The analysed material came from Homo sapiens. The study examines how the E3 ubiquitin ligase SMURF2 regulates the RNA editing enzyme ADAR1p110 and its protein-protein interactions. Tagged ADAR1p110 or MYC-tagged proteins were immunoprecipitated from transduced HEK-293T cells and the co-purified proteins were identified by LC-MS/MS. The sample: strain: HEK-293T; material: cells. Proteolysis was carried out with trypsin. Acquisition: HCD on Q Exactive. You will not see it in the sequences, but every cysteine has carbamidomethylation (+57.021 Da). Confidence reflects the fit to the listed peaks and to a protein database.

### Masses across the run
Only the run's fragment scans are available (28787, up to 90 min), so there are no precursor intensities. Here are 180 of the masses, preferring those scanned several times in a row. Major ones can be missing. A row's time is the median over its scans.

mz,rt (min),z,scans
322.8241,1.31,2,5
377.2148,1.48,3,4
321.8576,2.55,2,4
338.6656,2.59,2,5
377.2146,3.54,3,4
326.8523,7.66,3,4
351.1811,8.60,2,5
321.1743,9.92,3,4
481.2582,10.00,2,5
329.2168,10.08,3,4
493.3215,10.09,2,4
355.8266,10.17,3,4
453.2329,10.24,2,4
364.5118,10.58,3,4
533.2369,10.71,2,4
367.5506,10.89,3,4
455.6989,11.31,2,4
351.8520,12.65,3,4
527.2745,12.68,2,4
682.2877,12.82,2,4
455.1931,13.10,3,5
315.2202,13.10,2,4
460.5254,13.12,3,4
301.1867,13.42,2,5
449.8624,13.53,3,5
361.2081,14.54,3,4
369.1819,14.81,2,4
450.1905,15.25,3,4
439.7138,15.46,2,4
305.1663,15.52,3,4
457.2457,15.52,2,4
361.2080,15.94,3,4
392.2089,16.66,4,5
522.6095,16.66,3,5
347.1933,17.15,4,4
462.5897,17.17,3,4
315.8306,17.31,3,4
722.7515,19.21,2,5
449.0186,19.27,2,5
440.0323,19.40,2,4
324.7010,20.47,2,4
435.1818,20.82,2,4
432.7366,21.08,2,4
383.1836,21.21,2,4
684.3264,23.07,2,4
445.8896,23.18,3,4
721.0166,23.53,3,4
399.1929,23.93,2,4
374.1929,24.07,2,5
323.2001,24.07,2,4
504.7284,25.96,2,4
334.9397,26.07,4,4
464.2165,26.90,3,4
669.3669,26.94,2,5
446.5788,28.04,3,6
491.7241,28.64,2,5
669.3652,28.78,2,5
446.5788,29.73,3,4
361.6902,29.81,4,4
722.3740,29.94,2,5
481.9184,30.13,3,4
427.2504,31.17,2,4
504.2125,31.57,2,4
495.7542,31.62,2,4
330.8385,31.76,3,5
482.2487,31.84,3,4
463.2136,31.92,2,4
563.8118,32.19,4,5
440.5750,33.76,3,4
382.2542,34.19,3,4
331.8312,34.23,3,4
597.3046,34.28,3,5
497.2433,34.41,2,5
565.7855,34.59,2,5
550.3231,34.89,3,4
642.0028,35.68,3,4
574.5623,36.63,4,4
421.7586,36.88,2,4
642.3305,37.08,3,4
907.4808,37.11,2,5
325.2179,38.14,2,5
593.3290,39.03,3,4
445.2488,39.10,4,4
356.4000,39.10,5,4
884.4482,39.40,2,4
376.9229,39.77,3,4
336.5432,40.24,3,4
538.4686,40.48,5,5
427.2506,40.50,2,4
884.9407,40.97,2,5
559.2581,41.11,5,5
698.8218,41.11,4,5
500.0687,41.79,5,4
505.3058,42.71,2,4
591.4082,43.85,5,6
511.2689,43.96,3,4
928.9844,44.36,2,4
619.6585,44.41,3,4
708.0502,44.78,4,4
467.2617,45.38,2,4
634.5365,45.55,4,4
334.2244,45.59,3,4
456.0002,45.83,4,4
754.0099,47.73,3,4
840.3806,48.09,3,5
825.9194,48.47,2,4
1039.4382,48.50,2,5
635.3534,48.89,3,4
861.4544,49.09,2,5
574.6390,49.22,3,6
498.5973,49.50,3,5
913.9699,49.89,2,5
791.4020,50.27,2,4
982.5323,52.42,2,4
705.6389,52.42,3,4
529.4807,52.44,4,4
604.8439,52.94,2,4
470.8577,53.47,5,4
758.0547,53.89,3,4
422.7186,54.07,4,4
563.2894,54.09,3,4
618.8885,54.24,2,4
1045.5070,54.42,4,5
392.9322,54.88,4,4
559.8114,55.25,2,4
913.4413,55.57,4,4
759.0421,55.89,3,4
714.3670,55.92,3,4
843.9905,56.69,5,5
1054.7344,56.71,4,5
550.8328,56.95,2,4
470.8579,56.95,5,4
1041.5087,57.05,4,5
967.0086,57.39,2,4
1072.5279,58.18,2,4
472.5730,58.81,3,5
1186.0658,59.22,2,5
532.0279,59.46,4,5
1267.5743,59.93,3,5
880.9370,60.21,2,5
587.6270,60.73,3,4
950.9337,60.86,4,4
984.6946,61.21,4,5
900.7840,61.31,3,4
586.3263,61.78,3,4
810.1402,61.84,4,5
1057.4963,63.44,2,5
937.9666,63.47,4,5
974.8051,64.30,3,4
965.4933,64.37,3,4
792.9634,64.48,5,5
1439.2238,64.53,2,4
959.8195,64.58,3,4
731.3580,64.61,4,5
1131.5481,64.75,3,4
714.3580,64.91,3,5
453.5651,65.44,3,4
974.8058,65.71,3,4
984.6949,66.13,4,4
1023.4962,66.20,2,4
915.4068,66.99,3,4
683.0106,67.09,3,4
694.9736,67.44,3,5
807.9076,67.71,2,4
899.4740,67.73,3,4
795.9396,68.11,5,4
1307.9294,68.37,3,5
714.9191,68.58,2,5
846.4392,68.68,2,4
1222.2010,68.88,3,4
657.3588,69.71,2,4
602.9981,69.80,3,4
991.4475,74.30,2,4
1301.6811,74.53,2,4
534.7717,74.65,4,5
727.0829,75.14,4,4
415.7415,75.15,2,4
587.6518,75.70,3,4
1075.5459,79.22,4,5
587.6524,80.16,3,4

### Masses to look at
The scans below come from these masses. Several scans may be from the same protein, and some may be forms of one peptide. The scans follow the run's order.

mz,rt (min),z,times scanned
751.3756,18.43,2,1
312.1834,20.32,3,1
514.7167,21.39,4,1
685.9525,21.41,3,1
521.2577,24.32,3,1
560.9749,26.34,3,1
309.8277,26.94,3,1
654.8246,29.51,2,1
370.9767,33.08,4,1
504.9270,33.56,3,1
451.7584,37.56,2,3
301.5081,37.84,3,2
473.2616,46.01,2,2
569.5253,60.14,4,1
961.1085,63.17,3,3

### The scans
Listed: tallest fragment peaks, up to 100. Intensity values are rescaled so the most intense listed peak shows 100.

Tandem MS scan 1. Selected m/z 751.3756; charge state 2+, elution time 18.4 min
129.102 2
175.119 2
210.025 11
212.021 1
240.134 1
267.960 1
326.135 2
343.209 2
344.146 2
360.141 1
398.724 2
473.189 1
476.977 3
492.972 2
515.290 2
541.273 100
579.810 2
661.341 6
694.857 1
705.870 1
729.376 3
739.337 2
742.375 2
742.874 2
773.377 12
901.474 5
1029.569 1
Assignment: (+42.01)-ATEEKKPETEAAR
Probability: 99%
From: WD repeat-containing protein 5 (WDR5, P61964)
Peak identities:
m/z 175.119: y1
m/z 326.135: b3-H2O
m/z 344.146: b3
m/z 360.141: int. TEE
m/z 473.189: b4
m/z 515.290: y9++
m/z 579.810: y10++
m/z 694.857: y12++
m/z 729.376: b6
m/z 742.375: prec-H2O++
m/z 742.874: prec-NH3++
m/z 773.377: y7
m/z 901.474: y8
m/z 1029.569: y9

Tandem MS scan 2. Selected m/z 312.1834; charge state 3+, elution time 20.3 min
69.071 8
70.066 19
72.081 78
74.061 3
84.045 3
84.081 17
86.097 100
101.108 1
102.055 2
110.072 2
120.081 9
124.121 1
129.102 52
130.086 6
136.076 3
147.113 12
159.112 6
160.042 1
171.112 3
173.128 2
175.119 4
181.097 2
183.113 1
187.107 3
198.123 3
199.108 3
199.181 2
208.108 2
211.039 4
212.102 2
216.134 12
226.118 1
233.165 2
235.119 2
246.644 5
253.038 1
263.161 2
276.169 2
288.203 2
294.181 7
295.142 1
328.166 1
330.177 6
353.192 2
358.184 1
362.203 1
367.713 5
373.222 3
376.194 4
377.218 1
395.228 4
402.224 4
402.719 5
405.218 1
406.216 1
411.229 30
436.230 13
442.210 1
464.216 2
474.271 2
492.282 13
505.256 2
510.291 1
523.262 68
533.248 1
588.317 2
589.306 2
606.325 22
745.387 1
Assignment: ISKNPTFK
Probability: 99%
From: Cell growth-regulating nucleolar protein (LYAR, Q9NX58)
Peak identities:
m/z 70.066: Imm-P
m/z 74.061: y1++
m/z 84.081: Imm-K-NH3
m/z 86.097: Imm-L/I
m/z 101.108: Imm-K
m/z 120.081: Imm-F
m/z 129.102: y1-H2O
m/z 130.086: y1-NH3
m/z 147.113: y1
m/z 171.112: int. PT-CO
m/z 173.128: a2
m/z 181.097: int. PT-H2O
m/z 183.113: b2-H2O
m/z 198.123: int. SK-H2O
m/z 199.108: int. PT
m/z 212.102: int. NP
m/z 216.134: int. SK
m/z 246.644: y4++
m/z 276.169: y2-H2O
m/z 294.181: y2
m/z 330.177: int. SKN
m/z 367.713: y6++
m/z 377.218: y3-H2O
m/z 395.228: y3
m/z 402.224: y7-H2O++
m/z 402.719: y7-NH3++
m/z 411.229: y7++
m/z 474.271: y4-H2O
m/z 492.282: y4
m/z 588.317: y5-H2O
m/z 606.325: y5

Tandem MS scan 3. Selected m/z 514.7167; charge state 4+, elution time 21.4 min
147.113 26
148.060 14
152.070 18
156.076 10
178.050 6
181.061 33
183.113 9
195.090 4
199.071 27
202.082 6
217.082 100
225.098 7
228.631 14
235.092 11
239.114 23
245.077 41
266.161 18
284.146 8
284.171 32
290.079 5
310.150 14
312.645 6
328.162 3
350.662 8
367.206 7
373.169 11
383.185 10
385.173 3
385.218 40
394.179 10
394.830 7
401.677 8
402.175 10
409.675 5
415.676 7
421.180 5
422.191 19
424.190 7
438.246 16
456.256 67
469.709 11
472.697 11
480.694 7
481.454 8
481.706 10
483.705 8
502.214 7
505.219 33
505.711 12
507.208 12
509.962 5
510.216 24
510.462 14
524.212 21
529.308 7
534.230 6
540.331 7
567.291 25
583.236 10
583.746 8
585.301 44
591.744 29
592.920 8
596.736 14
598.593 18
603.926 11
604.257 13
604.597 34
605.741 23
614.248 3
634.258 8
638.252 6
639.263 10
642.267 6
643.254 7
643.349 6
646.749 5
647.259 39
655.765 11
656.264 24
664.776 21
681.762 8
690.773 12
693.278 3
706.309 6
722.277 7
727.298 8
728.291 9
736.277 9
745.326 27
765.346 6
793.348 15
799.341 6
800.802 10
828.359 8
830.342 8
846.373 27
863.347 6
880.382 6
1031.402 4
Assignment: no reliable match

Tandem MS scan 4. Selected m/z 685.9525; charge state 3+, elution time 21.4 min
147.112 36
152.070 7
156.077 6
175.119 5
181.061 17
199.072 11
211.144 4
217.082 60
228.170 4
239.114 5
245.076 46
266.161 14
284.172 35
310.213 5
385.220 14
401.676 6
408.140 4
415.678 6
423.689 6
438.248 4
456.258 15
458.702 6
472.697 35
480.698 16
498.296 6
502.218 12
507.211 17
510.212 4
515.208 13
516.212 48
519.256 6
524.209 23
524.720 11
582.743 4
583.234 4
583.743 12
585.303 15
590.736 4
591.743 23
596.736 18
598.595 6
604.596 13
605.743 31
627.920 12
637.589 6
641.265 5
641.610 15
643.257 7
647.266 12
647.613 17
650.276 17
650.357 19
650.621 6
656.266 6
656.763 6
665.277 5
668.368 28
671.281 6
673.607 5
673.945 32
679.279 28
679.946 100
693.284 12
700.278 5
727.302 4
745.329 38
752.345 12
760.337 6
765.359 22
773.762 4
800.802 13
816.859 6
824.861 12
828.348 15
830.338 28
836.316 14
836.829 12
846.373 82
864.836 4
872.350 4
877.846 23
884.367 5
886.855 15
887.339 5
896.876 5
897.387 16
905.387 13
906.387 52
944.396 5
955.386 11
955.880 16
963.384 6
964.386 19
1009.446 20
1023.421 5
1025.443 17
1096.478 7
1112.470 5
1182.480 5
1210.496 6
Assignment: unknown

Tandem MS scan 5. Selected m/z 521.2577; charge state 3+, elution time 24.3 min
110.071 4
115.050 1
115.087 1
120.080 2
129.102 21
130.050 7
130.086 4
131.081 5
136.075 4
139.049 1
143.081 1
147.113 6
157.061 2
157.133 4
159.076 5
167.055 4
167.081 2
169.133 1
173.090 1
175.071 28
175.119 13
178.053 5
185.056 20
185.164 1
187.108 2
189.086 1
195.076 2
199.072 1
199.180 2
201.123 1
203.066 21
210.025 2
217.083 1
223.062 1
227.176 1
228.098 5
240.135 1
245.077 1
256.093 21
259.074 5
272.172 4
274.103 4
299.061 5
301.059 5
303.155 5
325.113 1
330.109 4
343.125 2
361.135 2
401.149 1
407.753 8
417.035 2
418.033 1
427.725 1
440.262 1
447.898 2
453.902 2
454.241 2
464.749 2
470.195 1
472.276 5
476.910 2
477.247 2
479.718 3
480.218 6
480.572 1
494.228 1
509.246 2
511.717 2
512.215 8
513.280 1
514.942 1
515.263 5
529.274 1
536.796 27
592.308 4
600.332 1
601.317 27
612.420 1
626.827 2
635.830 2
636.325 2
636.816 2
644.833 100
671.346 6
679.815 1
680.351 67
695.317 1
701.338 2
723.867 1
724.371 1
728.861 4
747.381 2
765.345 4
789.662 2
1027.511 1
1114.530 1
Assignment: DSASEEEARVGAGKR
Probability: 99%
From: Cell growth-regulating nucleolar protein (LYAR, Q9NX58)
Peak identities:
m/z 131.081: int. SA-CO
m/z 159.076: int. SA
m/z 175.071: a2
m/z 175.119: y1
m/z 185.056: b2-H2O
m/z 189.086: int. SE-CO
m/z 199.072: int. SE-H2O
m/z 203.066: b2
m/z 217.083: int. SE
m/z 256.093: b3-H2O
m/z 274.103: b3
m/z 343.125: b4-H2O
m/z 361.135: b4
m/z 407.753: y8++
m/z 453.902: y13+++
m/z 454.241: y13+++ isotope
m/z 472.276: y9++
m/z 536.796: y10++
m/z 592.308: y11-H2O++
m/z 601.317: y11++
m/z 635.830: y12-H2O++
m/z 636.325: y12-NH3++
m/z 644.833: y12++
m/z 671.346: y13-H2O++
m/z 680.351: y13++
m/z 723.867: y14++
m/z 724.371: y14++ isotope

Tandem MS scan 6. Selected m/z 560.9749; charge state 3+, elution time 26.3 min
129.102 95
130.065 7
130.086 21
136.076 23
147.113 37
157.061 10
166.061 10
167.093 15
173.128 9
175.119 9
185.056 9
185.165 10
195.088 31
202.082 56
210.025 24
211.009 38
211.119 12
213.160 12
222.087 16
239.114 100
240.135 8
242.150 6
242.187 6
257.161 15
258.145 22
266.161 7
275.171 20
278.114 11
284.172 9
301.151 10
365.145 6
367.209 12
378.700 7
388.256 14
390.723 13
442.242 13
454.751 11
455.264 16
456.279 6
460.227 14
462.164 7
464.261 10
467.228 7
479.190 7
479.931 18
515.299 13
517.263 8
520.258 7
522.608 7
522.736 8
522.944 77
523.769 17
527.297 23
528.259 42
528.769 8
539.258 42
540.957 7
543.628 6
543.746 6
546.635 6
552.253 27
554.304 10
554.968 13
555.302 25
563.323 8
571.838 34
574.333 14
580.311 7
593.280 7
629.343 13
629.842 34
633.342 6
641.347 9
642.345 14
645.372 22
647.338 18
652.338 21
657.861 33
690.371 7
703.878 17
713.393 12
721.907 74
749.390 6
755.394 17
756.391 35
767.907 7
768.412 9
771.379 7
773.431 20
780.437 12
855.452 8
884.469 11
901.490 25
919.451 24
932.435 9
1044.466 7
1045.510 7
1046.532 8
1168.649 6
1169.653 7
Assignment: THKGDIKQQAWIQK
Probability: 90%
From: Cell growth-regulating nucleolar protein (LYAR, Q9NX58)
Peak identities:
m/z 129.102: y1-H2O
m/z 130.086: y1-NH3
m/z 147.113: y1
m/z 211.119: a2
m/z 239.114: b2
m/z 242.150: int. IQ
m/z 242.187: int. IK
m/z 257.161: y2-H2O
m/z 258.145: y2-NH3
m/z 266.161: int. HK
m/z 275.171: y2
m/z 301.151: int. KGD
m/z 367.209: b3
m/z 388.256: y3
m/z 390.723: b7++
m/z 454.751: b8++
m/z 515.299: y8++
m/z 527.297: y13+++
m/z 539.258: b5
m/z 554.304: b10++
m/z 554.968: prec-H2O+++
m/z 555.302: prec-NH3+++
m/z 563.323: y9-NH3++
m/z 571.838: y9++
m/z 574.333: y4
m/z 645.372: y5
m/z 647.338: b11++
m/z 652.338: b6
m/z 657.861: y11++
m/z 703.878: b12++
m/z 713.393: y12-NH3++
m/z 721.907: y12++
m/z 767.907: b13++
m/z 768.412: b13++ isotope
m/z 773.431: y6
m/z 780.437: b7
m/z 884.469: y7-NH3
m/z 901.490: y7

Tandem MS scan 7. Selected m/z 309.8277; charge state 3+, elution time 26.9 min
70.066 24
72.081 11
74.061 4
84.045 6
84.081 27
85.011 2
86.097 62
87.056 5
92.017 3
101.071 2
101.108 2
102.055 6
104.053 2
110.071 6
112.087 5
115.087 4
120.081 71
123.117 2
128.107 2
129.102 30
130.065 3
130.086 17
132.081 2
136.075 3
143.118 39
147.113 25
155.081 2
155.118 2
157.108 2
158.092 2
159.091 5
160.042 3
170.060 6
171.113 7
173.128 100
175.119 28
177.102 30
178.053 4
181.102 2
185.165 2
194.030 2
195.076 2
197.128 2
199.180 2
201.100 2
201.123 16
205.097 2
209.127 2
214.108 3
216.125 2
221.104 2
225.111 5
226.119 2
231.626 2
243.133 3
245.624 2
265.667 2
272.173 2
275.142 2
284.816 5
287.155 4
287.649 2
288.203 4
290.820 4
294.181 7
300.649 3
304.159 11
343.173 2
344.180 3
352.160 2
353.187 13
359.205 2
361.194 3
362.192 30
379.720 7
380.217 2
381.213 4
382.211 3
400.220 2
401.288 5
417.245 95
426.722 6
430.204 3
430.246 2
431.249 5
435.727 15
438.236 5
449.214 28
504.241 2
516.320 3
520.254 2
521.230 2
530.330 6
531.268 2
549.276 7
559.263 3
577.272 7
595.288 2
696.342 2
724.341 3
Assignment: GFREGSFK
Probability: 99%
From: ATP-dependent RNA helicase DDX50 (DDX50, Q9BQ39)
Peak identities:
m/z 74.061: y1++
m/z 84.045: Imm-E-H2O
m/z 84.081: Imm-K-NH3
m/z 101.108: Imm-K
m/z 102.055: Imm-E
m/z 112.087: Imm-R-NH3
m/z 120.081: Imm-F
m/z 129.102: y1-H2O
m/z 130.086: y1-NH3
m/z 147.113: y1
m/z 177.102: a2
m/z 181.102: b3++
m/z 205.097: b2
m/z 245.624: b4++
m/z 290.820: y7+++
m/z 294.181: y2
m/z 343.173: int. REG
m/z 353.187: y6-H2O++
m/z 361.194: b3
m/z 362.192: y6++
m/z 381.213: y3
m/z 426.722: y7-H2O++
m/z 430.204: int. REGS
m/z 435.727: y7++
m/z 438.236: y4

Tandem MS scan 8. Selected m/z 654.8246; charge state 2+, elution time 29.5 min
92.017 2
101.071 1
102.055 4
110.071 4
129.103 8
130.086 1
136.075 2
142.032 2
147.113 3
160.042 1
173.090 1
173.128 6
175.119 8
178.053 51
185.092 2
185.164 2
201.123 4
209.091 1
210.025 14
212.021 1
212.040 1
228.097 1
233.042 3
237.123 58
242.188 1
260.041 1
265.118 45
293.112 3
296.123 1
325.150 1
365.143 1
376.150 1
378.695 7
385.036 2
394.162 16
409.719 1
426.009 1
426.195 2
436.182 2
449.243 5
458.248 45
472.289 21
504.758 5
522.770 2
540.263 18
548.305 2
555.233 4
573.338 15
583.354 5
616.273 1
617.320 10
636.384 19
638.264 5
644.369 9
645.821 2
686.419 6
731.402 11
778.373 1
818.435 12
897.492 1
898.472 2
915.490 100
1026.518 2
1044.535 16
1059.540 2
Assignment: TYEPSSATPVTR
Probability: 99%
From: E3 ubiquitin-protein ligase TTC3 (TTC3, P53804)
Peak identities:
m/z 102.055: Imm-E
m/z 136.075: Imm-Y
m/z 173.090: int. AT
m/z 173.128: int. VT-CO
m/z 175.119: y1
m/z 185.092: int. PS
m/z 201.123: int. VT
m/z 237.123: a2
m/z 265.118: b2
m/z 293.112: int. YE
m/z 376.150: b3-H2O
m/z 394.162: b3
m/z 409.719: y8++
m/z 449.243: y9-H2O++
m/z 458.248: y9++
m/z 472.289: y4
m/z 522.770: y10++
m/z 573.338: y5
m/z 644.369: y6
m/z 645.821: prec-H2O++
m/z 731.402: y7
m/z 818.435: y8
m/z 898.472: y9-NH3
m/z 915.490: y9
m/z 1026.518: y10-H2O
m/z 1044.535: y10

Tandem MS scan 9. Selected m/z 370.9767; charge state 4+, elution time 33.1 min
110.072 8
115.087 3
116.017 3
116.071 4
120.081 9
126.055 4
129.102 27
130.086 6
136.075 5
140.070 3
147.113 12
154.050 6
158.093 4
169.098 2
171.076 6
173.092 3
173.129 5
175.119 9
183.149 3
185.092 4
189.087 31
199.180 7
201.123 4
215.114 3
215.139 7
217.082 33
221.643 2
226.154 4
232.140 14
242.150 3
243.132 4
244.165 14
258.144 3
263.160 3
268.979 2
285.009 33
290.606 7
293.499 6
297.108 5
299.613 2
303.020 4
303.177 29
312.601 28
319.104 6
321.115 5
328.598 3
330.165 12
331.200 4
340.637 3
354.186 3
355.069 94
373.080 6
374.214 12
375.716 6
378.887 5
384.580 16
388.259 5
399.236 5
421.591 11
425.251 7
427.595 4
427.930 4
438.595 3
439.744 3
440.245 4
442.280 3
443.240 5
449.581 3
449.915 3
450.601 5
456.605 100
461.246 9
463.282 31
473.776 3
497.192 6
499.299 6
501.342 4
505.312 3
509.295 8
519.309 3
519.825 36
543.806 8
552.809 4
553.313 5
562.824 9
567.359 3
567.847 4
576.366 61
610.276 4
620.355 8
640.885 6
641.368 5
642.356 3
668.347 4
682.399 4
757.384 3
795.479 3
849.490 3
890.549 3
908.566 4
Assignment: ISELIKRPNVSPK
Probability: 99%
From: Cell growth-regulating nucleolar protein (LYAR, Q9NX58)
Peak identities:
m/z 129.102: y1-H2O
m/z 130.086: y1-NH3
m/z 147.113: y1
m/z 173.129: a2
m/z 201.123: b2
m/z 226.154: y2-H2O
m/z 244.165: y2
m/z 330.165: b3
m/z 331.200: y3
m/z 384.580: y10+++
m/z 399.236: y7++
m/z 427.595: y11+++
m/z 427.930: y11+++ isotope
m/z 456.605: y12+++
m/z 463.282: y8++
m/z 519.825: y9++
m/z 567.359: y10-H2O++
m/z 567.847: y10-NH3++
m/z 576.366: y10++
m/z 640.885: y11++
m/z 641.368: y6

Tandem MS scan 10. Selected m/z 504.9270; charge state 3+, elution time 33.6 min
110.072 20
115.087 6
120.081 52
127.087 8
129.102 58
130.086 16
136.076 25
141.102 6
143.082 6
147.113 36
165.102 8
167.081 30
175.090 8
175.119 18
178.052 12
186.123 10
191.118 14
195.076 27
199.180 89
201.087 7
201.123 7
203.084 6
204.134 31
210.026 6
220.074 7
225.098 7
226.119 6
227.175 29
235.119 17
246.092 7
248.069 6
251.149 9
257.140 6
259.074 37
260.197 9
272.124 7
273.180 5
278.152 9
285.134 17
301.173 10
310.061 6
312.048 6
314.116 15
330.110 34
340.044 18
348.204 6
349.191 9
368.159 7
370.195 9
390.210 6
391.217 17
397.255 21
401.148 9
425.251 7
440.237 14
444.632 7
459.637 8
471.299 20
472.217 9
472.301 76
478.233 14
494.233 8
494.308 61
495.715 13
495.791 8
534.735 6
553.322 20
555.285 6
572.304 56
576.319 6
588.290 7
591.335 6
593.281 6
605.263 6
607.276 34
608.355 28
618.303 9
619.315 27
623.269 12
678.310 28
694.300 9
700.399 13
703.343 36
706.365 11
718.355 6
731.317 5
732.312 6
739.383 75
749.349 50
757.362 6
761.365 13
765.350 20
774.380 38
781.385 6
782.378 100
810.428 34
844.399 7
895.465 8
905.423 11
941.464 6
Assignment: KNVTEMAMNPHIK
Probability: 99%
From: ATP-dependent RNA helicase DDX50 (DDX50, Q9BQ39)
Peak identities:
m/z 110.072: Imm-H
m/z 129.102: y1-H2O
m/z 130.086: y1-NH3
m/z 147.113: y1
m/z 226.119: b2-NH3
m/z 260.197: y2
m/z 348.204: int. PHI
m/z 370.195: y6++
m/z 397.255: y3
m/z 425.251: b4-H2O
m/z 494.308: y4
m/z 572.304: b5
m/z 608.355: y5
m/z 703.343: b6
m/z 739.383: y6
m/z 757.362: b7-NH3
m/z 774.380: b7
m/z 810.428: y7
m/z 905.423: b8
m/z 941.464: y8

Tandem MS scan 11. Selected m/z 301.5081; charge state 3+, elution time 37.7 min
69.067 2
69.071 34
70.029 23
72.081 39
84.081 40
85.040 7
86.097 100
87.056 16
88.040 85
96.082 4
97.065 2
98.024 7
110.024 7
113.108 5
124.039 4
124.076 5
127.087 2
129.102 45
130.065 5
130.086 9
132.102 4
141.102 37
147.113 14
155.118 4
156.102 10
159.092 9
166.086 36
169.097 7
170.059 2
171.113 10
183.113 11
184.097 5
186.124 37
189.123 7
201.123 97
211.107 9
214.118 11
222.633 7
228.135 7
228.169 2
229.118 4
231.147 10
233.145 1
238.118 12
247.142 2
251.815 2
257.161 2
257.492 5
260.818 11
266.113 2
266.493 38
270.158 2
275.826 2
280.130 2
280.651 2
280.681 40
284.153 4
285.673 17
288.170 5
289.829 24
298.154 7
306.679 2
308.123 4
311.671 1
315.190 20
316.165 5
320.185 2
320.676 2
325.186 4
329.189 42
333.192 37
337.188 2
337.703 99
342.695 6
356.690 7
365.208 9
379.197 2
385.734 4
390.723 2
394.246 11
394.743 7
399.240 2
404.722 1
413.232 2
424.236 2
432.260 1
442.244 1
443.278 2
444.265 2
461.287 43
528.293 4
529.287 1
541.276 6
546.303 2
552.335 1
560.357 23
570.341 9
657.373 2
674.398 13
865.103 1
Assignment: DINVKWK
Probability: 99%
Peak identities:
m/z 72.081: Imm-V
m/z 84.081: Imm-K-NH3
m/z 86.097: Imm-L/I
m/z 87.056: Imm-N
m/z 88.040: a1
m/z 129.102: y1-H2O
m/z 130.086: y1-NH3
m/z 147.113: y1
m/z 159.092: Imm-W
m/z 186.124: int. NV-CO
m/z 201.123: a2
m/z 211.107: b2-H2O
m/z 214.118: int. NV
m/z 222.633: y3-NH3++
m/z 228.135: int. IN
m/z 228.169: int. VK
m/z 229.118: b2
m/z 231.147: y3++
m/z 280.681: y4++
m/z 316.165: y2-NH3
m/z 329.189: y5-NH3++
m/z 333.192: y2
m/z 337.703: y5++
m/z 385.734: y6-NH3++
m/z 394.246: y6++
m/z 443.278: y3-H2O
m/z 444.265: y3-NH3
m/z 461.287: y3
m/z 528.293: int. NVKW
m/z 560.357: y4
m/z 657.373: y5-NH3
m/z 674.398: y5

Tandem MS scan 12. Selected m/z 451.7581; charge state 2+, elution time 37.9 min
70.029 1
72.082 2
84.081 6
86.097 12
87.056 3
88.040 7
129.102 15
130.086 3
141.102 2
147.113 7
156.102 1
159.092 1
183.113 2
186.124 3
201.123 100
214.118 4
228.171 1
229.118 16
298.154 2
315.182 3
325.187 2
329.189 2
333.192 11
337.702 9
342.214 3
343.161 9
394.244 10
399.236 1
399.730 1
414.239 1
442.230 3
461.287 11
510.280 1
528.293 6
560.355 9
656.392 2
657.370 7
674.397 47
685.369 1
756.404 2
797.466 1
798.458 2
The same neutral mass as scan 11, in a different charge state and at about the same time. The peaks in common include that scan's b2, y1, y2, y3, y4, y5, y5++ and y6++.
Assignment: DINVKWK
Probability: 99%
Peak identities:
m/z 72.082: Imm-V
m/z 84.081: Imm-K-NH3
m/z 86.097: Imm-L/I
m/z 87.056: Imm-N
m/z 88.040: a1
m/z 129.102: y1-H2O
m/z 130.086: y1-NH3
m/z 147.113: y1
m/z 159.092: Imm-W
m/z 186.124: int. NV-CO
m/z 201.123: a2
m/z 214.118: int. NV
m/z 228.171: int. VK
m/z 229.118: b2
m/z 315.182: y2-H2O
m/z 329.189: y5-NH3++
m/z 333.192: y2
m/z 337.702: y5++
m/z 342.214: int. NVK
m/z 343.161: b3
m/z 394.244: y6++
m/z 442.230: b4
m/z 461.287: y3
m/z 528.293: int. NVKW
m/z 560.355: y4
m/z 657.370: y5-NH3
m/z 674.397: y5
m/z 756.404: b6

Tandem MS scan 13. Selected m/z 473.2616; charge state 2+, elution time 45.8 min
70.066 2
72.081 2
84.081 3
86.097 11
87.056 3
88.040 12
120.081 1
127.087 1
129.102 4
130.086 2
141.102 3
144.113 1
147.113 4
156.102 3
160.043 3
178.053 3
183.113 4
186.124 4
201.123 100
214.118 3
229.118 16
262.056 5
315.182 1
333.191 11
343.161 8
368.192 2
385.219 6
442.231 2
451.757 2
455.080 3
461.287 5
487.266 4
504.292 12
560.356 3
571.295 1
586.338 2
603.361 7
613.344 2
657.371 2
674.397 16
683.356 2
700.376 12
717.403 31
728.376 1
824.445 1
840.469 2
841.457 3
Compared with scan 11, the neutral mass is about 43.01 Da heavier. The peaks in common include scan 11's b2, y1 and y2. Moved by the same mass: scan 11's y3 to 504.292, y4 to 603.361, y5 to 717.403.
Assignment: DINVK(+43.01)WK
Probability: 90%
Peak identities:
m/z 72.081: Imm-V
m/z 84.081: Imm-K-NH3
m/z 86.097: Imm-L/I
m/z 87.056: Imm-N
m/z 88.040: a1
m/z 129.102: y1-H2O
m/z 130.086: y1-NH3
m/z 147.113: y1
m/z 186.124: int. NV-CO
m/z 201.123: a2
m/z 214.118: int. NV
m/z 229.118: b2
m/z 315.182: y2-H2O
m/z 333.191: y2
m/z 343.161: b3
m/z 385.219: int. NVK(+43.01)
m/z 442.231: b4
m/z 487.266: y3-NH3
m/z 504.292: y3
m/z 571.295: int. NVK(+43.01)W
m/z 586.338: y4-NH3
m/z 603.361: y4
m/z 700.376: y5-NH3
m/z 717.403: y5

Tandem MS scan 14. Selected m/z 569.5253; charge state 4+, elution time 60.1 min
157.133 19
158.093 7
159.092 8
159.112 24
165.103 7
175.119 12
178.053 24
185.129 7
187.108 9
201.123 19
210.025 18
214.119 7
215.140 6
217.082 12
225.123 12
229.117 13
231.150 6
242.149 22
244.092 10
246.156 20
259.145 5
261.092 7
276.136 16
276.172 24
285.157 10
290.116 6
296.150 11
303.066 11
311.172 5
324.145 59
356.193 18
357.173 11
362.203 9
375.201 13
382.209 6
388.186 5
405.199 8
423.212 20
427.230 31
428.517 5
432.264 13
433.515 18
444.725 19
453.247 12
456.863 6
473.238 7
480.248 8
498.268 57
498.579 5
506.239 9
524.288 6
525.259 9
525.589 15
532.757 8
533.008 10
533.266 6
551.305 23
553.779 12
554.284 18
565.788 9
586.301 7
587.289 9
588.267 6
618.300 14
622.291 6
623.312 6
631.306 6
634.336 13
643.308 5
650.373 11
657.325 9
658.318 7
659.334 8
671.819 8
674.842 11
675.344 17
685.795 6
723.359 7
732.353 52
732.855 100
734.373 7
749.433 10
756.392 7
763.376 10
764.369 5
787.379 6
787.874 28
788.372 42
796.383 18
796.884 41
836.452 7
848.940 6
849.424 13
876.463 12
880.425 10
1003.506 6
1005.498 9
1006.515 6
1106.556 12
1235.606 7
Assignment: none found
A peptide near this m/z would explain some peaks: IQDLETELEKMEAR, charge 3, m/z 568.96; its peaks: y1 175.119, b2 242.149, y2 246.156, y3 375.201, y4 506.239, y5 634.336, y6 763.376, y7 876.463, y8 1005.498, y9 1106.556

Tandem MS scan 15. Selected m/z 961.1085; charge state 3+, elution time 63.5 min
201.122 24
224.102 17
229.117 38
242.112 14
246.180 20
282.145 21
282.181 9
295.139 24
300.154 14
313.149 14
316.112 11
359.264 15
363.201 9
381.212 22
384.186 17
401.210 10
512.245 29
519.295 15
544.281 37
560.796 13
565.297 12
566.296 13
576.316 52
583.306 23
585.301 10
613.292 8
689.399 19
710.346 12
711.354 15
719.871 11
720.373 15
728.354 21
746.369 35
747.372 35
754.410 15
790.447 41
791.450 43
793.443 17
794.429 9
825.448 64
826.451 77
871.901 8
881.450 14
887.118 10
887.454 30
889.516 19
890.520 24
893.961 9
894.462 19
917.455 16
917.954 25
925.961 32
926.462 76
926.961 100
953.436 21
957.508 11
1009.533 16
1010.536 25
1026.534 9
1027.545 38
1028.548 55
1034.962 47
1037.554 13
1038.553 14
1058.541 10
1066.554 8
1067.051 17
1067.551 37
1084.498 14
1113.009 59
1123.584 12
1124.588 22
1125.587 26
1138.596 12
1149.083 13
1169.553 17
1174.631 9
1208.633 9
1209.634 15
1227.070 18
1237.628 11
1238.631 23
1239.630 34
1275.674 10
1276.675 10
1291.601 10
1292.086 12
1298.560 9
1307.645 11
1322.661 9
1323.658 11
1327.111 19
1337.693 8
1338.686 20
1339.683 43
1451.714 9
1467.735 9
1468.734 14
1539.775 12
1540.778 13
Assignment: no peptide assigned

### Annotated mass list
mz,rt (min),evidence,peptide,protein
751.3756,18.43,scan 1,(+42.01)-ATEEKKPETEAAR,WDR5
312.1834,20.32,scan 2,ISKNPTFK,LYAR
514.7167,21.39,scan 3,unknown,-
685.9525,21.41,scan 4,unknown,-
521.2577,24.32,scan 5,DSASEEEARVGAGKR,LYAR
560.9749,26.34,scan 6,THKGDIKQQAWIQK,LYAR
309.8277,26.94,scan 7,GFREGSFK,DDX50
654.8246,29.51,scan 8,TYEPSSATPVTR,TTC3
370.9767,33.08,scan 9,ISELIKRPNVSPK,LYAR
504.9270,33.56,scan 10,KNVTEMAMNPHIK,DDX50
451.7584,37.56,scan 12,DINVKWK,-
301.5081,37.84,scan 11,DINVKWK,-
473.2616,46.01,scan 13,DINVK(+43.01)WK,-
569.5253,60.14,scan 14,unknown,-
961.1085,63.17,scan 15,unknown,-

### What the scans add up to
- Scans 2, 5, 6 and 9: 4 peptides of Cell growth-regulating nucleolar protein (LYAR, Q9NX58). These scans cover residues 67-93, 257-271 and 362-369 of its 379 residues.
- Scans 7 and 10: 2 peptides of ATP-dependent RNA helicase DDX50 (DDX50, Q9BQ39). These scans cover residues 400-412 and 433-440 of its 737 residues.